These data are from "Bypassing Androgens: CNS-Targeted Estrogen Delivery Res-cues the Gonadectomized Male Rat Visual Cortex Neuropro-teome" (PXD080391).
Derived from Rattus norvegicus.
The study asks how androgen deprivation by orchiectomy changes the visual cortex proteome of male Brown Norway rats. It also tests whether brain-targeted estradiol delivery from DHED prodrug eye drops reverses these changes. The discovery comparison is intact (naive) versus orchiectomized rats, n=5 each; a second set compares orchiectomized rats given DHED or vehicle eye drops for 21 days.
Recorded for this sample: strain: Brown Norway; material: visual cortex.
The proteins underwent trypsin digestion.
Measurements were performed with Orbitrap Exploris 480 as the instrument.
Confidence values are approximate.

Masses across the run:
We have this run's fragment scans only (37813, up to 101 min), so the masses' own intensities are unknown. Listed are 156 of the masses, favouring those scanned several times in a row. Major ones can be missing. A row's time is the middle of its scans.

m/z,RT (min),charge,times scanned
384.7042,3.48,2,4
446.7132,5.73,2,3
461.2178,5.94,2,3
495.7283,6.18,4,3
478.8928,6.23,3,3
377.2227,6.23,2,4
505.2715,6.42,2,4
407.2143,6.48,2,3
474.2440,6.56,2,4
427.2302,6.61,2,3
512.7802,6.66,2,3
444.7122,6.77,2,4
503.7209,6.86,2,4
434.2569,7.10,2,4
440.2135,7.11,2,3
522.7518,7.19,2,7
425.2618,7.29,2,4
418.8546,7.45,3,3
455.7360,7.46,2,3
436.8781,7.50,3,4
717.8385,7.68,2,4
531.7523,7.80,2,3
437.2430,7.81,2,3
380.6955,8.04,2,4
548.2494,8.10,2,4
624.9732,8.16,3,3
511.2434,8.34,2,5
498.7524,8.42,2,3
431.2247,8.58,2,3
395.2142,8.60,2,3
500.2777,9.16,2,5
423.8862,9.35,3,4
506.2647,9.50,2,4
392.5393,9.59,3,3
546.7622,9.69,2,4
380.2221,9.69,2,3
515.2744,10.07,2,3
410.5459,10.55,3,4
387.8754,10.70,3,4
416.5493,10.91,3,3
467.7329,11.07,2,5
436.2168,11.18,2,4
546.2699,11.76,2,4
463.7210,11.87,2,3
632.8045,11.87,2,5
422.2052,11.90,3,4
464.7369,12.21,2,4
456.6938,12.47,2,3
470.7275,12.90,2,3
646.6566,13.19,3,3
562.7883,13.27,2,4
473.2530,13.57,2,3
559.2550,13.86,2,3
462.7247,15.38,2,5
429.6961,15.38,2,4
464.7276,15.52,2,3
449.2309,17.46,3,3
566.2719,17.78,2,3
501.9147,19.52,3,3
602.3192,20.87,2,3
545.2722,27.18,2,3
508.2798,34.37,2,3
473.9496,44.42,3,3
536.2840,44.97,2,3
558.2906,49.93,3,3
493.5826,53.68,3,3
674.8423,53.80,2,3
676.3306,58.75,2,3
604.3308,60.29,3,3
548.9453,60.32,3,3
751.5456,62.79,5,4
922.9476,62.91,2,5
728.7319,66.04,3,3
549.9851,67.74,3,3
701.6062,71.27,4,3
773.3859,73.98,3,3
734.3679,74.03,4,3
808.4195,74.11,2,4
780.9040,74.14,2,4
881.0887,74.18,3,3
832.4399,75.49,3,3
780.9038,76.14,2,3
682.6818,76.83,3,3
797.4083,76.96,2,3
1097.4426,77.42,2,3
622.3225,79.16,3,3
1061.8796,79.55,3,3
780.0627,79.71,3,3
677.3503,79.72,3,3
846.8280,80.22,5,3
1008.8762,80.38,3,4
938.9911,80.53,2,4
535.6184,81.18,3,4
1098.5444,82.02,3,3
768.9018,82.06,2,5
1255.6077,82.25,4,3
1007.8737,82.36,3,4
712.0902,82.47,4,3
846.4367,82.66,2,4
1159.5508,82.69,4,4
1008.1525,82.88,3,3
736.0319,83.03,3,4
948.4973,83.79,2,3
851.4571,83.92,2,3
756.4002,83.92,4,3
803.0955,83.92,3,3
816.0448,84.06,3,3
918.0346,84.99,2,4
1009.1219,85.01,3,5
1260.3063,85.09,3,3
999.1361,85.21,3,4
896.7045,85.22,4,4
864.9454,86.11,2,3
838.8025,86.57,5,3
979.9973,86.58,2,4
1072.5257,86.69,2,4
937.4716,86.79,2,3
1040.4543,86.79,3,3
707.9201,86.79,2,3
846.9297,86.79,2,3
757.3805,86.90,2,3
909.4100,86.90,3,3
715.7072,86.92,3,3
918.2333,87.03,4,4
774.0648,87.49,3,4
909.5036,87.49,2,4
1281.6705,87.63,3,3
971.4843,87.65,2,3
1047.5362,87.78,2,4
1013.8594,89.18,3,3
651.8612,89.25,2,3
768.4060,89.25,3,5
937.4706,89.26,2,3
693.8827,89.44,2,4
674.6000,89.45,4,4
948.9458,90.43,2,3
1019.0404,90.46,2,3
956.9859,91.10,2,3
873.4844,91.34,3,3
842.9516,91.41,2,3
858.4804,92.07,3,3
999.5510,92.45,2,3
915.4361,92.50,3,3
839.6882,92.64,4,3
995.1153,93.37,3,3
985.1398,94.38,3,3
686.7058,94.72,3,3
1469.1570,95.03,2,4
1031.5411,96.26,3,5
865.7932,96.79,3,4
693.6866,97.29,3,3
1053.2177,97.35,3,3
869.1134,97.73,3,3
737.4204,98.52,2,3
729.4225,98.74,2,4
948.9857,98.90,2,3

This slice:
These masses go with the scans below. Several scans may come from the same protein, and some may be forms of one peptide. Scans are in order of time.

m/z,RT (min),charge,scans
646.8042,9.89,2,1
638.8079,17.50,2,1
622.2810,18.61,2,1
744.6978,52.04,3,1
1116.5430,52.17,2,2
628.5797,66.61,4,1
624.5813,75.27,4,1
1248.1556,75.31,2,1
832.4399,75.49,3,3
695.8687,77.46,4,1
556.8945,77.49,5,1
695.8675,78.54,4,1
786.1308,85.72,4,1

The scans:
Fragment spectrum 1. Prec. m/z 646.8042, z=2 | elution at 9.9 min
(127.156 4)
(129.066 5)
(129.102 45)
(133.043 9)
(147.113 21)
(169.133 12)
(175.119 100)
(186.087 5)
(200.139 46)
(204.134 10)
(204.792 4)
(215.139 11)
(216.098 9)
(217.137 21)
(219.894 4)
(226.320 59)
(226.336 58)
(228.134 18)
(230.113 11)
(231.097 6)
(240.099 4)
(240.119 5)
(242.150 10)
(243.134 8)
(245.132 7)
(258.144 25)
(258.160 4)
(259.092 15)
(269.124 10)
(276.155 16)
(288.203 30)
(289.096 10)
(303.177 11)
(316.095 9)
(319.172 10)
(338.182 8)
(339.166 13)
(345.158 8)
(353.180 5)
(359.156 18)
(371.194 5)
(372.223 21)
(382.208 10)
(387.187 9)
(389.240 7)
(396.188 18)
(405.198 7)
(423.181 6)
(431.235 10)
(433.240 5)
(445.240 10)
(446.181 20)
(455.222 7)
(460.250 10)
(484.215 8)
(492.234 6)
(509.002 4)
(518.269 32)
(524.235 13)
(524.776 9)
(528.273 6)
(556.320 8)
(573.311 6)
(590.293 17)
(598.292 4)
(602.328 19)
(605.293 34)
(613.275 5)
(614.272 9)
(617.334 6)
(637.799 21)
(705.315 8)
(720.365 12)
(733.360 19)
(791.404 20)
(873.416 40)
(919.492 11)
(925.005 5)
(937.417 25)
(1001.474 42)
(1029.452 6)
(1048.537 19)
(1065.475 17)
Rank 1: QVQGM(ox)QSSQQR [99%]
Source protein: V-type proton ATPase subunit G (Atp6v1g2, F7EMR7)
Fragment ions:
mz,ion
175.119,y_1
200.139,a_2
228.134,b_2
303.177,y_2
338.182,b_3-18
339.166,b_3-17
396.188,b_4-17
431.235,y_3
518.269,y_4
524.235,y_9-18^2
605.293,y_5
637.799,precursor-18^2
733.360,y_6
873.416,y_8-64
937.417,y_8
1001.474,y_9-64
1065.475,y_9

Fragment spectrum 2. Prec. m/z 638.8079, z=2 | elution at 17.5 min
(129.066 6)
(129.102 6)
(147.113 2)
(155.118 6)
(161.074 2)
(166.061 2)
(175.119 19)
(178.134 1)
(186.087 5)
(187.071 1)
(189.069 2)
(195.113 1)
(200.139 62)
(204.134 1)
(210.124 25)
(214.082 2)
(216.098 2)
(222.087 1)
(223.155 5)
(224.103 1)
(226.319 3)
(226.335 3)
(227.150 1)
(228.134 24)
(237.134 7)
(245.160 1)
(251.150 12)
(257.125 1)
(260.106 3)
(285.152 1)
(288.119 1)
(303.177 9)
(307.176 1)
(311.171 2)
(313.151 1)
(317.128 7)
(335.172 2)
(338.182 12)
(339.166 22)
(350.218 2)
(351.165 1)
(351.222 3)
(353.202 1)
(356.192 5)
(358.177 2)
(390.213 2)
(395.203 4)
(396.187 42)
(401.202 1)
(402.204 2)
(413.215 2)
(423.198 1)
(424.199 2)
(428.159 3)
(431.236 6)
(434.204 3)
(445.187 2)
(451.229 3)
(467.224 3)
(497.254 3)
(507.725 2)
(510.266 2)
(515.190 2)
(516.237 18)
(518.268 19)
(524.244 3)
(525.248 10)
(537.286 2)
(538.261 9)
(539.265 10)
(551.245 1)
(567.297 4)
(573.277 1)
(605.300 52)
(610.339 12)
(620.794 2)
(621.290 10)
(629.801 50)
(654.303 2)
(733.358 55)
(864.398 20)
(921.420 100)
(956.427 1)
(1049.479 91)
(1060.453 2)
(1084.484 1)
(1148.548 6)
Against scan 1, this peptide measures about 15.99 Da lighter. Recurring here: scan 1's b_2, y_1, y_2, y_3, y_4, y_5 and y_6. Shifted by that mass: that scan's y_8 to 921.420, y_9 to 1049.479.
Rank 1: QVQGMQSSQQR [99%]
Source protein: V-type proton ATPase subunit G (Atp6v1g2, F7EMR7)
Fragment ions:
mz,ion
161.074,internal GM-28
175.119,y_1
186.087,internal QG
189.069,internal GM
200.139,a_2
210.124,b_2-18
216.098,internal QS
228.134,b_2
257.125,internal QQ
260.106,internal MQ
303.177,y_2
317.128,internal QGM
338.182,b_3-18
339.166,b_3-17
356.192,b_3
358.177,y_6-18^2
395.203,b_4-18
396.187,b_4-17
413.215,b_4
431.236,y_3
445.187,internal QGMQ
516.237,y_9-18^2
518.268,y_4
525.248,y_9^2
605.300,y_5
629.801,precursor-18^2
654.303,b_6-18
733.358,y_6
864.398,y_7
921.420,y_8
956.427,b_9-18
1049.479,y_9
1084.484,b_10-18
1148.548,y_10

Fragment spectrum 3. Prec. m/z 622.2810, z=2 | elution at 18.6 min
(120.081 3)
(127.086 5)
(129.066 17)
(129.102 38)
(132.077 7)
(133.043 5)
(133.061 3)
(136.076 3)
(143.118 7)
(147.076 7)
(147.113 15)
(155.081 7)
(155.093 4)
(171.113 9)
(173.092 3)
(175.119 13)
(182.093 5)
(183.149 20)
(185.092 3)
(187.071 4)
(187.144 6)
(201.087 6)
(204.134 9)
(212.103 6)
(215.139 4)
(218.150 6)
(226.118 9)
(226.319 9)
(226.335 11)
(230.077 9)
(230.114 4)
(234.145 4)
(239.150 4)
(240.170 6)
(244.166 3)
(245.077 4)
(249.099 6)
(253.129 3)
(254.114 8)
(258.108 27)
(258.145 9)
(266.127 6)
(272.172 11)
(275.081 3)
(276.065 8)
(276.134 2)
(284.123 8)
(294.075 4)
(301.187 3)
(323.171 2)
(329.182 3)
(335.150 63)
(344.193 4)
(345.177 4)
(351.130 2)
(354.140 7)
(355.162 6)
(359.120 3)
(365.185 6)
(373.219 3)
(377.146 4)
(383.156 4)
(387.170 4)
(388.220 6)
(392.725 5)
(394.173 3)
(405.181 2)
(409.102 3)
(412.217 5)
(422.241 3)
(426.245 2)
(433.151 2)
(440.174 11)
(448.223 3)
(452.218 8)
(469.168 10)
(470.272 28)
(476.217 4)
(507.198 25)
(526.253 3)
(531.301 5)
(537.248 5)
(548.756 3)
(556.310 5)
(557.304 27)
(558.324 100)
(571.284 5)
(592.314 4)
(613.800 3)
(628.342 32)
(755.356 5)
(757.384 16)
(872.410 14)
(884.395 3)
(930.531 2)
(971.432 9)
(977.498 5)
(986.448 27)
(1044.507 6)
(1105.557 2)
Rank 1: EQNDEASPTPR [99%]
Source protein: Tubulointerstitial nephritis antigen-like (Tinagl1, Q9EQT5)
Fragment ions:
mz,ion
175.119,y_1
230.114,a_2
258.108,b_2
272.172,y_2
354.140,b_3-18
359.120,internal NDE
373.219,y_3
469.168,b_4-18
470.272,y_4
548.756,y_10-18^2
557.304,y_5
628.342,y_6
757.384,y_7
872.410,y_8
986.448,y_9
Another precursor seems to contribute: NC(cam)SETQYESK [z=2] - y_1 147.113, y_2 234.145, b_2 275.081, y_4 526.253, y_6 755.356, y_7 884.395, y_8 971.432

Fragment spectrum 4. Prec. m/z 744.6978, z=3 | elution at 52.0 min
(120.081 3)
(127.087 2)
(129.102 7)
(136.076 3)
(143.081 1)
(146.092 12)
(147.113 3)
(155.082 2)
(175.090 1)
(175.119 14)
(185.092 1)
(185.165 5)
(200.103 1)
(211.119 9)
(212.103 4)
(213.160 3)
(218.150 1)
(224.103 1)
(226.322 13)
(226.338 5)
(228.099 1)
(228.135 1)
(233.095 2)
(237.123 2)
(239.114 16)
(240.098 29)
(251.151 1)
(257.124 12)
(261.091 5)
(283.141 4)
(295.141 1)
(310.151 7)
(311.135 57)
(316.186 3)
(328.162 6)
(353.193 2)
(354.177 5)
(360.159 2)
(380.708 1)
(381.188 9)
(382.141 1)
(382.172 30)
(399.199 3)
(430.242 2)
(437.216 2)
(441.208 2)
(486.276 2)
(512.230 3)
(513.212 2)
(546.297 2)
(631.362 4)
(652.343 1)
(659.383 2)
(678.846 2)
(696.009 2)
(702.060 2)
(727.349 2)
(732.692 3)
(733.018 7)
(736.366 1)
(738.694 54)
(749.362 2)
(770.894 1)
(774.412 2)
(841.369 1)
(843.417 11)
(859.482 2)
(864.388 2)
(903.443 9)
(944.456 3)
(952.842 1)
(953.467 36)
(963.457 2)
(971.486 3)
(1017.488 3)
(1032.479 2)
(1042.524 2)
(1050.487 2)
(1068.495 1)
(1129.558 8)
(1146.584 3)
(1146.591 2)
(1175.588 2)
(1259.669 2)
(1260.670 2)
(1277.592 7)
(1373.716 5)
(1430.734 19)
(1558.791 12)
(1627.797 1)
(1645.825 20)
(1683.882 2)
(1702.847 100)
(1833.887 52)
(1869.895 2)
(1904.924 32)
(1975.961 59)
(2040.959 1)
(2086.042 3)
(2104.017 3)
Rank 1: QQAAMGSQGNLSAEVEQATRR [99%]
Source protein: V-type proton ATPase subunit G (Atp6v1g2, F7EMR7)
Fragment ions:
mz,ion
143.081,internal AA
175.119,y_1
200.103,internal QA
228.135,internal NL
239.114,b_2-18
240.098,b_2-17
257.124,b_2
310.151,b_3-18
311.135,b_3-17
316.186,y_5^2
328.162,b_3
380.708,y_6^2
381.188,b_4-18
382.172,b_4-17
399.199,b_4
430.242,y_7^2
486.276,y_4-17
512.230,b_5-18
513.212,b_5-17
631.362,y_5
678.846,y_12-17^2
738.694,precursor-18^3
770.894,y_14-18^2
841.369,b_9-18
843.417,y_16-17^2
859.482,y_7
944.456,y_18-17^2
971.486,y_8-17
1042.524,y_9-17
1068.495,b_11-18
1129.558,y_10-17
1146.584,y_10
1259.669,y_11
1260.670,y_11 M+1
1373.716,y_12
1430.734,y_13
1558.791,y_14
1645.825,y_15
1702.847,y_16
1833.887,y_17
1904.924,y_18
1975.961,y_19
2104.017,y_20

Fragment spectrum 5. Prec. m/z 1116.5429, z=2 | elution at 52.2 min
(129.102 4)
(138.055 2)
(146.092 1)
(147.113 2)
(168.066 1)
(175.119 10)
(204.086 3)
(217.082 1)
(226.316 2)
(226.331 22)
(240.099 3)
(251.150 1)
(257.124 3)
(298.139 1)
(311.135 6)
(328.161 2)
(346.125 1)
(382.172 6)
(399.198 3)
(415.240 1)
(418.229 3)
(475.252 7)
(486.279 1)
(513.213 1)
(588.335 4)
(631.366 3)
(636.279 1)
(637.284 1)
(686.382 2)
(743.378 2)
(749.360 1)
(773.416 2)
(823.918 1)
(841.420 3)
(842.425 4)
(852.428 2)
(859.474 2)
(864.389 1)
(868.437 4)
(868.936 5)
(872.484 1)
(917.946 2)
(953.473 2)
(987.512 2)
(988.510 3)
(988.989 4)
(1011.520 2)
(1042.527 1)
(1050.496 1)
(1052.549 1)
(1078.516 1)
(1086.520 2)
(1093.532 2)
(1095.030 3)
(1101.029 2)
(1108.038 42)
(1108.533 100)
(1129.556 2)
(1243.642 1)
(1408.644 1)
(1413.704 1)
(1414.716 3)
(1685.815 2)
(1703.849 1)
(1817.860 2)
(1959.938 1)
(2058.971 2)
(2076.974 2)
Same neutral mass as scan 4, in a different charge state and at about the same time. Shared peaks include that scan's b_2, b_3, b_4, y_1, y_5 and y_7.
Rank 1: QQAAMGSQGNLSAEVEQATRR [90%]
Source protein: V-type proton ATPase subunit G (Atp6v1g2, F7EMR7)
Fragment ions:
mz,ion
175.119,y_1
240.099,b_2-17
257.124,b_2
311.135,b_3-17
328.161,b_3
382.172,b_4-17
399.198,b_4
415.240,y_3-17
486.279,y_4-17
513.213,b_5-17
631.366,y_5
743.378,y_6-17
859.474,y_7
988.510,y_8
1042.527,y_9-17
1108.038,precursor-17^2
1108.533,precursor-17^2 M+1
1129.556,y_10-17
1413.704,y_13-17
1685.815,y_16-17

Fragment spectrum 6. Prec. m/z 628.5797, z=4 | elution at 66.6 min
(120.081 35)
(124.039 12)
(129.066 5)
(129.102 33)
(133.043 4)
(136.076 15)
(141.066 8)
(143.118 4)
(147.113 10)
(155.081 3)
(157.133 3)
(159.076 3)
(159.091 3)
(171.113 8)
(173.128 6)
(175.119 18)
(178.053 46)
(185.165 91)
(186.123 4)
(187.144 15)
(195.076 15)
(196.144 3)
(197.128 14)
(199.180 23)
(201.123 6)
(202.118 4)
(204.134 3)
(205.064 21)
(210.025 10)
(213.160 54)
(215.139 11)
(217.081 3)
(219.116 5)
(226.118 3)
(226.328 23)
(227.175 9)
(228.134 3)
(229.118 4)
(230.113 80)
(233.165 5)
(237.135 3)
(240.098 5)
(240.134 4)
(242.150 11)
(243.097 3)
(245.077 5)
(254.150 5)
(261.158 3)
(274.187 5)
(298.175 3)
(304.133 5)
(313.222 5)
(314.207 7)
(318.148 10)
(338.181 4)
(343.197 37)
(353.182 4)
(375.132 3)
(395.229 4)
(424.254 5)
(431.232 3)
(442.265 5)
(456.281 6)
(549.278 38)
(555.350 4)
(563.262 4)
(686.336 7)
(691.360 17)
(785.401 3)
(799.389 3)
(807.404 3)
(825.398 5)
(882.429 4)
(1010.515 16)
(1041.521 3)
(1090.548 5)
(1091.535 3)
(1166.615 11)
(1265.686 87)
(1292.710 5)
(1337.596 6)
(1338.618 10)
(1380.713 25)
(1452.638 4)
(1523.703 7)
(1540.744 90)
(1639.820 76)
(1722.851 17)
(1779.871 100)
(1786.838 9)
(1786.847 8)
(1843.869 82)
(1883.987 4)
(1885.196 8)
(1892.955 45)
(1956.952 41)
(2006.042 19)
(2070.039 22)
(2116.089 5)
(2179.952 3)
Rank 1: VLTQLLGM(ox)VC(cam)DVRPQVHPNYR [99%]
Source protein: V-type proton ATPase subunit G (Atp6v1g2, F7EMR7)
Fragment ions:
mz,ion
133.043,imm. C(cam)
136.076,imm. Y
143.118,internal LG-28
171.113,internal LG
175.119,y_1
185.165,a_2
187.144,internal LT-28
197.128,internal LT-18
199.180,internal LL-28
202.118,internal TQ-28
205.064,internal GM(ox)
213.160,b_2
215.139,internal LT
226.118,internal PQ
227.175,internal LL
228.134,internal QV
230.113,internal TQ
237.135,internal VH
242.150,internal QL
304.133,internal GM(ox)V
314.207,b_3
318.148,internal LGM(ox)
338.181,y_2
343.197,internal LTQ
375.132,internal VC(cam)D
424.254,b_4-18
431.232,internal LLGM(ox)
442.265,b_4
456.281,internal LTQL
549.278,y_4
555.350,b_5
686.336,y_5
785.401,y_6
1010.515,y_8
1090.548,y_18-18^2
1166.615,y_9
1265.686,y_10
1380.713,y_11
1523.703,y_12-17
1540.744,y_12
1639.820,y_13
1722.851,y_14-64
1779.871,y_15-64
1786.847,y_14
1843.869,y_15
1892.955,y_16-64
1956.952,y_16
2006.042,y_17-64
2070.039,y_17

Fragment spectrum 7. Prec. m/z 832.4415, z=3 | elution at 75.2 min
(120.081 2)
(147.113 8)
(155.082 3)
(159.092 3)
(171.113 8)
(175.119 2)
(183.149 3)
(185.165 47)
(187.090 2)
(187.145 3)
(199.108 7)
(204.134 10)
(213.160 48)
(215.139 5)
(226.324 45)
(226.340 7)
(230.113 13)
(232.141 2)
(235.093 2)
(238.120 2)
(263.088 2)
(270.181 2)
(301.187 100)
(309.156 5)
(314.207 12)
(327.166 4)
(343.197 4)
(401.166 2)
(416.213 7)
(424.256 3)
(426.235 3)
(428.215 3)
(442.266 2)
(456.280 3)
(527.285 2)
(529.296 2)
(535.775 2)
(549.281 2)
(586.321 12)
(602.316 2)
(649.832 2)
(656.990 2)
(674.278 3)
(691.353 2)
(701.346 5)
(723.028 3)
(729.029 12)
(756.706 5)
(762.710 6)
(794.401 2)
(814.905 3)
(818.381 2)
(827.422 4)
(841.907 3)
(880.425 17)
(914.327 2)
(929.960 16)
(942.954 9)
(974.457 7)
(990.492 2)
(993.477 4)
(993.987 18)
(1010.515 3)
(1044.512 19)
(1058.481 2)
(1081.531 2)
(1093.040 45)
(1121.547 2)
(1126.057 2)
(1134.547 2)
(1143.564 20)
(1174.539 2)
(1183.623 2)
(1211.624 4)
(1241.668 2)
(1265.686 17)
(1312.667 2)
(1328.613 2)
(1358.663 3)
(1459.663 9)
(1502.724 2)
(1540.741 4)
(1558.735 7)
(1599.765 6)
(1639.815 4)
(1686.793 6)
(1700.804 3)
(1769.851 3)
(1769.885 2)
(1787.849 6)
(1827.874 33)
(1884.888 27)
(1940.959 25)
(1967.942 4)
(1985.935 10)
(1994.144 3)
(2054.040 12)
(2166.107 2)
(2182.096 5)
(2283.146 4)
Relative to scan 6, this peptide measures about 15.99 Da lighter. Recurring here: scan 6's b_3, b_4, y_1, y_4, y_8, y_10, y_12 and y_13. Shifted by that mass: that scan's y_15 to 1827.874, y_16 to 1940.959, y_17 to 2054.040.
Rank 1: VLTQLLGMVC(cam)DVRPQVHPNYR [99%]
Source protein: V-type proton ATPase subunit G (Atp6v1g2, F7EMR7)
Fragment ions:
mz,ion
175.119,y_1
185.165,a_2
213.160,b_2
314.207,b_3
343.197,internal LTQ
424.256,b_4-18
442.266,b_4
456.280,internal LTQL
549.281,y_4
1010.515,y_8
1265.686,y_10
1312.667,b_12-17
1540.741,y_12
1639.815,y_13
1827.874,y_15
1940.959,y_16
2054.040,y_17
2182.096,y_18
2283.146,y_19
Another precursor seems to contribute: VLTPTQVMNRPSSISWDGLDPGK [z=3] - y_1 147.113, y_2 204.134, y_3 301.187, y_4 416.213, y_5 529.296, y_6 586.321, y_7 701.346, y_9 974.457, y_13 1358.663

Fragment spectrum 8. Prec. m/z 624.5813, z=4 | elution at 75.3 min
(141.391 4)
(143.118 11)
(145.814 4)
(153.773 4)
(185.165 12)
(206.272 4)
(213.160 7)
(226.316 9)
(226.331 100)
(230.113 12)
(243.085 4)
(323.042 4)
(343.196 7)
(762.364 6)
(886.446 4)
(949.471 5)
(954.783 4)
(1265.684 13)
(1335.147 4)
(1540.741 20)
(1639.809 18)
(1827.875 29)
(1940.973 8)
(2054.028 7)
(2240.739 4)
Same neutral mass as scan 7, at another charge and at about the same time. The peaks in common include scan 7's b_2, y_10, y_12, y_13, y_15, y_16 and y_17.
Rank 1: VLTQLLGMVC(cam)DVRPQVHPNYR [90%]
Source protein: V-type proton ATPase subunit G (Atp6v1g2, F7EMR7)
Fragment ions:
mz,ion
185.165,a_2
213.160,b_2
343.196,internal LTQ
762.364,y_12-17^2
1265.684,y_10
1540.741,y_12
1639.809,y_13
1827.875,y_15
1940.973,y_16
2054.028,y_17

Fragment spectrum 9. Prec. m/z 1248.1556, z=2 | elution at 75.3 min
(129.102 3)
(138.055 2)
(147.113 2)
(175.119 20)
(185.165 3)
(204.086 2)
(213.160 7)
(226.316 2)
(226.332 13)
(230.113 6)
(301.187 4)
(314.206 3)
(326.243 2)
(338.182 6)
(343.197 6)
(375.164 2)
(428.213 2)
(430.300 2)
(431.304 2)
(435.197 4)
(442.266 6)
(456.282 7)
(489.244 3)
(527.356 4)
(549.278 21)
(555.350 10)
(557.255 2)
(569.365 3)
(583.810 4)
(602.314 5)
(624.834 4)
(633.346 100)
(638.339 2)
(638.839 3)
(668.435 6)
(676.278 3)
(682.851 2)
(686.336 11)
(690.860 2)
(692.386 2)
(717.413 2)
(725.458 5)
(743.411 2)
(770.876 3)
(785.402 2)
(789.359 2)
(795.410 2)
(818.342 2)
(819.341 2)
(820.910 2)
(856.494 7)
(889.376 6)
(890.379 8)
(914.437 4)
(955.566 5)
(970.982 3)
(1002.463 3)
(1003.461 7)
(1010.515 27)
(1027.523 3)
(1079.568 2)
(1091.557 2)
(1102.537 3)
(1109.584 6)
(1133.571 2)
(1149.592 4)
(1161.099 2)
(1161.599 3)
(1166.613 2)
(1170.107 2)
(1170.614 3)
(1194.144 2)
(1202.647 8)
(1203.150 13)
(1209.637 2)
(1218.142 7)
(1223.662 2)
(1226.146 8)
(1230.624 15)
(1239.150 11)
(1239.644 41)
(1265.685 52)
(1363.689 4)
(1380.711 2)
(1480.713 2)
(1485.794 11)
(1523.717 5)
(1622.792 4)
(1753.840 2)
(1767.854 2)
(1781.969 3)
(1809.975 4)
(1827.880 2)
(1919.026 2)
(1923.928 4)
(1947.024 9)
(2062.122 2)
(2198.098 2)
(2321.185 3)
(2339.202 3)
The same neutral mass as scan 8, at another charge and at about the same time. Shared peaks include that scan's b_2, y_10 and y_15.
Rank 1: VLTQLLGMVC(cam)DVRPQVHPNYR [99%]
Source protein: V-type proton ATPase subunit G (Atp6v1g2, F7EMR7)
Fragment ions:
mz,ion
175.119,y_1
185.165,a_2
213.160,b_2
230.113,internal TQ
314.206,b_3
338.182,y_2
343.197,internal LTQ
375.164,internal PNY
435.197,y_3-17
442.266,b_4
456.282,internal LTQL
527.356,a_5
549.278,y_4
555.350,b_5
624.834,y_10-17^2
633.346,y_10^2
668.435,b_6
686.336,y_5
690.860,y_11^2
725.458,b_7
770.876,y_12^2
785.402,y_6
856.494,b_8
914.437,y_15^2
955.566,b_9
970.982,y_16^2
1010.515,y_8
1027.523,y_17^2
1079.568,b_19^2
1091.557,y_18^2
1133.571,y_19-17^2
1149.592,y_9-17
1161.099,b_20^2
1161.599,b_20^2 M+1
1166.613,y_9
1230.624,b_11
1239.150,precursor-18^2
1239.644,precursor-17^2
1265.685,y_10
1363.689,y_11-17
1380.711,y_11
1485.794,b_13
1523.717,y_12-17
1622.792,y_13-17
1781.969,a_16
1809.975,b_16
1827.880,y_15
1919.026,a_17
1923.928,y_16-17
1947.024,b_17
2321.185,b_20

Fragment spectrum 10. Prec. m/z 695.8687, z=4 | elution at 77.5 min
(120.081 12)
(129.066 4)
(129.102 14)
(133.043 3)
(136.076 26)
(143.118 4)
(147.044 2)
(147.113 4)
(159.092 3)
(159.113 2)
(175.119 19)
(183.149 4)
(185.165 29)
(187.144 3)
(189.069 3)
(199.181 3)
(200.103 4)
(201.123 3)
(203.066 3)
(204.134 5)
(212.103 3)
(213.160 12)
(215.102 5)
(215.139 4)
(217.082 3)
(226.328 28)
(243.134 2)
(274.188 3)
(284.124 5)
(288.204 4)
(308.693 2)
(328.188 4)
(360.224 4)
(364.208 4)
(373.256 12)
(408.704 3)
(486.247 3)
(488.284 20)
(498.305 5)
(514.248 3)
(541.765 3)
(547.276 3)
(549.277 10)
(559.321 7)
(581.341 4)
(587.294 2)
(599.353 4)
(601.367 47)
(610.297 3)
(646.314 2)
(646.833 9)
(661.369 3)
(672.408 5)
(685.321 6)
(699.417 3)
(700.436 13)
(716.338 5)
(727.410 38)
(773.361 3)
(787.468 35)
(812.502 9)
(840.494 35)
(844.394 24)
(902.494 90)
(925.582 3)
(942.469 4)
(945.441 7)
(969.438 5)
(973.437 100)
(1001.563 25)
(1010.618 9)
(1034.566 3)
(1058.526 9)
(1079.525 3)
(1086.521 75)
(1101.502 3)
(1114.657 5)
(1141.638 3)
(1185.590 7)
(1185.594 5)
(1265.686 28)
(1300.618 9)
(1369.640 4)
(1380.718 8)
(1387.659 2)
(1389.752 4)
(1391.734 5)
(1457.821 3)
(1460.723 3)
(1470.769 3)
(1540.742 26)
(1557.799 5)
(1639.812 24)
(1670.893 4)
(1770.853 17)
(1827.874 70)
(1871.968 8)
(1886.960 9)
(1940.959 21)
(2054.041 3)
Relative to scan 7, the neutral mass is about 285.14 Da heavier. Shared peaks include that scan's y_1, y_4, y_10, y_12, y_13, y_15, y_16 and y_17. Moved by the same mass: that scan's b_2 to 498.305 (b_4 here), b_3 to 599.353 (b_5 here), b_4 to 727.410 (b_6 here).
Rank 1: ERVLTQLLGMVC(cam)DVRPQVHPNYR [98%]
Source protein: V-type proton ATPase subunit G (Atp6v1g2, F7EMR7)
Fragment ions:
mz,ion
133.043,imm. C(cam)
136.076,imm. Y
175.119,y_1
364.208,b_6^2
498.305,b_4
514.248,y_12^3
547.276,y_13^3
549.277,y_4
581.341,b_5-18
599.353,b_5
699.417,a_6
727.410,b_6
812.502,a_7
840.494,b_7
1141.638,b_10
1265.686,y_10
1380.718,y_11
1540.742,y_12
1639.812,y_13
1770.853,y_14
1827.874,y_15
1940.959,y_16
2054.041,y_17

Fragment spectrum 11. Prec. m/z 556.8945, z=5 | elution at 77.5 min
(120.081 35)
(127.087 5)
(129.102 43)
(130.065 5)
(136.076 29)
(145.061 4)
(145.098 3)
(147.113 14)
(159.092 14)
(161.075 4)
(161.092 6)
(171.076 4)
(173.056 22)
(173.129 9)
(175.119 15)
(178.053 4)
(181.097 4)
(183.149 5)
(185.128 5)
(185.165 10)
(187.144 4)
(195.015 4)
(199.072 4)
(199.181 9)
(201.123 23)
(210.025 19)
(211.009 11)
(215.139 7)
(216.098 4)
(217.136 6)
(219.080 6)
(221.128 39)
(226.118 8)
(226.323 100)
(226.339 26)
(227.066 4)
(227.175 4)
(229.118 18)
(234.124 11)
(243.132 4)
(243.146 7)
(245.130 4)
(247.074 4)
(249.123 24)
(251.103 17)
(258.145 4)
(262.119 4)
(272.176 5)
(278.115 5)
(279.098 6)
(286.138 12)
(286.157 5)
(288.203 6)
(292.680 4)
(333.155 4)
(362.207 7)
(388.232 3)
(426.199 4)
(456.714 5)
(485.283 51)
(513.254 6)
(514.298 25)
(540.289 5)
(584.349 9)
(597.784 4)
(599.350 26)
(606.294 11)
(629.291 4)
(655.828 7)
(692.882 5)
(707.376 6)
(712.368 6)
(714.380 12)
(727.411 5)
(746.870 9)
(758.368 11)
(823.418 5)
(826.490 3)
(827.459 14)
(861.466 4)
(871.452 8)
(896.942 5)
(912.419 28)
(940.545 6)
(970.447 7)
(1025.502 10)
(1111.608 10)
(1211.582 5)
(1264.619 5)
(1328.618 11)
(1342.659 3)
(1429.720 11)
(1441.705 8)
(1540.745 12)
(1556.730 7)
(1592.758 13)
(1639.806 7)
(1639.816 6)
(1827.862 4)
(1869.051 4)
Same neutral mass as scan 10, at another charge and at about the same time. Shared peaks include that scan's b_5, b_6, y_1, y_12, y_13 and y_15.
Rank 1: ERVLTQLLGMVC(cam)DVRPQVHPNYR [90%]
Source protein: V-type proton ATPase subunit G (Atp6v1g2, F7EMR7)
Fragment ions:
mz,ion
136.076,imm. Y
175.119,y_1
599.350,b_5
727.411,b_6
1540.745,y_12
1639.816,y_13
1827.862,y_15

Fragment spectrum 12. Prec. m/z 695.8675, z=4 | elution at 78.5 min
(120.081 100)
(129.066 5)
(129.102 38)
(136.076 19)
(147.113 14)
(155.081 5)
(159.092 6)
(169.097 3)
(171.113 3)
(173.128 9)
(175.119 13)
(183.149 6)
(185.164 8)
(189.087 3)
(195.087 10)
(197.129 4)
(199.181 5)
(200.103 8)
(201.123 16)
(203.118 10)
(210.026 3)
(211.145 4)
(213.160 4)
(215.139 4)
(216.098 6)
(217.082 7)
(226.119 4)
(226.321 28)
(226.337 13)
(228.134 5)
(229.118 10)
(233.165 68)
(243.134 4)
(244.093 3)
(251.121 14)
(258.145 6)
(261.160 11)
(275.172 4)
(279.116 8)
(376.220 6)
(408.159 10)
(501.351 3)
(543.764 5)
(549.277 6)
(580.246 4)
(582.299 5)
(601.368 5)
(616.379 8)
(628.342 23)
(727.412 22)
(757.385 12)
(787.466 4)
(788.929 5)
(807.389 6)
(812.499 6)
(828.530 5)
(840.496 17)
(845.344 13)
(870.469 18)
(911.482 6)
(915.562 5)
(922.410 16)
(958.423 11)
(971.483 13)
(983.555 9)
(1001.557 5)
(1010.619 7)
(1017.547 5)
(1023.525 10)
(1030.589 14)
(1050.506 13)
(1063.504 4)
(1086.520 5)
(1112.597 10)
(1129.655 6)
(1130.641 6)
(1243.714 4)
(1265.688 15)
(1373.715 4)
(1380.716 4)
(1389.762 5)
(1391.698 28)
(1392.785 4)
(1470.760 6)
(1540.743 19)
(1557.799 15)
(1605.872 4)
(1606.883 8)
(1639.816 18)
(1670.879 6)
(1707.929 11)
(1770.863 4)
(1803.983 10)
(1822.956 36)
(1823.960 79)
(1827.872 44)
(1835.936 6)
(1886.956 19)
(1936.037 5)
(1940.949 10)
Same neutral mass as scan 11, at another charge. The peaks in common include scan 11's b_6, y_1, y_12, y_13 and y_15.
Rank 1: ERVLTQLLGMVC(cam)DVRPQVHPNYR [90%]
Source protein: V-type proton ATPase subunit G (Atp6v1g2, F7EMR7)
Fragment ions:
mz,ion
136.076,imm. Y
175.119,y_1
549.277,y_4
727.412,b_6
812.499,a_7
840.496,b_7
1265.688,y_10
1380.716,y_11
1540.743,y_12
1639.816,y_13
1770.863,y_14
1827.872,y_15
1940.949,y_16
Another precursor seems to contribute: GHYTEGAELVDSVLDVVRK [z=3] - y_1 147.113, b_2 195.087, y_4 501.351, y_5 616.379, y_7 828.530, b_8 845.344, y_8 915.562, b_9 958.423, y_9 1030.589, y_10 1129.655

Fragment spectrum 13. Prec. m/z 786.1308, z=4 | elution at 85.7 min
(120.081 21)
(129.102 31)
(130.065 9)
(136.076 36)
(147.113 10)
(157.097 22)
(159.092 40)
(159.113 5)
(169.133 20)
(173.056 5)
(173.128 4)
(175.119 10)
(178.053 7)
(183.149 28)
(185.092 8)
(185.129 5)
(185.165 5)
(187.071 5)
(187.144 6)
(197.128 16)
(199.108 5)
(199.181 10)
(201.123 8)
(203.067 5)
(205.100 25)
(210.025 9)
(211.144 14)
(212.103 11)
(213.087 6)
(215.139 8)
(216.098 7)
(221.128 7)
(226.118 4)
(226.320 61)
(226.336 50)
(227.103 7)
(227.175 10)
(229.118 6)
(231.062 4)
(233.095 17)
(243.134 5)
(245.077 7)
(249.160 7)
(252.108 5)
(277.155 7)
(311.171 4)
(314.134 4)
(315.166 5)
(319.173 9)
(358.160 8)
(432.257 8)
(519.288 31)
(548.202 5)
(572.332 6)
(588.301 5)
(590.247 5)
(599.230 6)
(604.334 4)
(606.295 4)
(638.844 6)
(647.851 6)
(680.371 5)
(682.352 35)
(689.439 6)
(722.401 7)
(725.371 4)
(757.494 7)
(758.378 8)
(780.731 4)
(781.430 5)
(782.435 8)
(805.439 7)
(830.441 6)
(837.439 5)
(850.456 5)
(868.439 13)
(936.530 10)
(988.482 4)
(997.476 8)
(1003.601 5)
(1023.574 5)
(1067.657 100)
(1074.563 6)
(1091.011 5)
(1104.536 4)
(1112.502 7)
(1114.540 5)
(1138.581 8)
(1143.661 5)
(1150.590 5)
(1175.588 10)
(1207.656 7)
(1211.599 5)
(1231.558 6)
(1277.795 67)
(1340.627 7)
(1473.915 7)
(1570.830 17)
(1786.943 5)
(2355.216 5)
Rank 1: TMLEDLGM(ox)DDEGDDDPVPLPNVNAAILKK [90%]
Source protein: S-phase kinase-associated protein 1 (Skp1, Q6PEC4)
Fragment ions:
mz,ion
129.102,y_1-18
147.113,y_1
205.100,a_2
233.095,b_2
311.171,internal PNV
358.160,internal LED
590.247,b_5
757.494,y_7
1067.657,y_10
1277.795,y_12
1473.915,y_14

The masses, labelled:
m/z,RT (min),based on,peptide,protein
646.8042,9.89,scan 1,QVQGM(ox)QSSQQR,Atp6v1g2
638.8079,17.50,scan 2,QVQGMQSSQQR,Atp6v1g2
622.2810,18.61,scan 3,EQNDEASPTPR,Tinagl1
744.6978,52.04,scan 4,QQAAMGSQGNLSAEVEQATRR,Atp6v1g2
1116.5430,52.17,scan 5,QQAAMGSQGNLSAEVEQATRR,Atp6v1g2
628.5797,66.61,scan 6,VLTQLLGM(ox)VC(cam)DVRPQVHPNYR,Atp6v1g2
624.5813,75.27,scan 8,VLTQLLGMVC(cam)DVRPQVHPNYR,Atp6v1g2
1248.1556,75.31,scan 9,VLTQLLGMVC(cam)DVRPQVHPNYR,Atp6v1g2
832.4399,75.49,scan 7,VLTQLLGMVC(cam)DVRPQVHPNYR,Atp6v1g2
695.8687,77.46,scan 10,ERVLTQLLGMVC(cam)DVRPQVHPNYR,Atp6v1g2
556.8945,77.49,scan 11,ERVLTQLLGMVC(cam)DVRPQVHPNYR,Atp6v1g2
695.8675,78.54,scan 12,ERVLTQLLGMVC(cam)DVRPQVHPNYR,Atp6v1g2
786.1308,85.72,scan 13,TMLEDLGM(ox)DDEGDDDPVPLPNVNAAILKK,Skp1

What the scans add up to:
- Scans 1, 2, 4, 5, 6, 7, 8, 9, 10, 11 and 12: 4 peptides of V-type proton ATPase subunit G (Atp6v1g2, F7EMR7). These scans cover residues 59-90 and 93-115 of its 118 residues.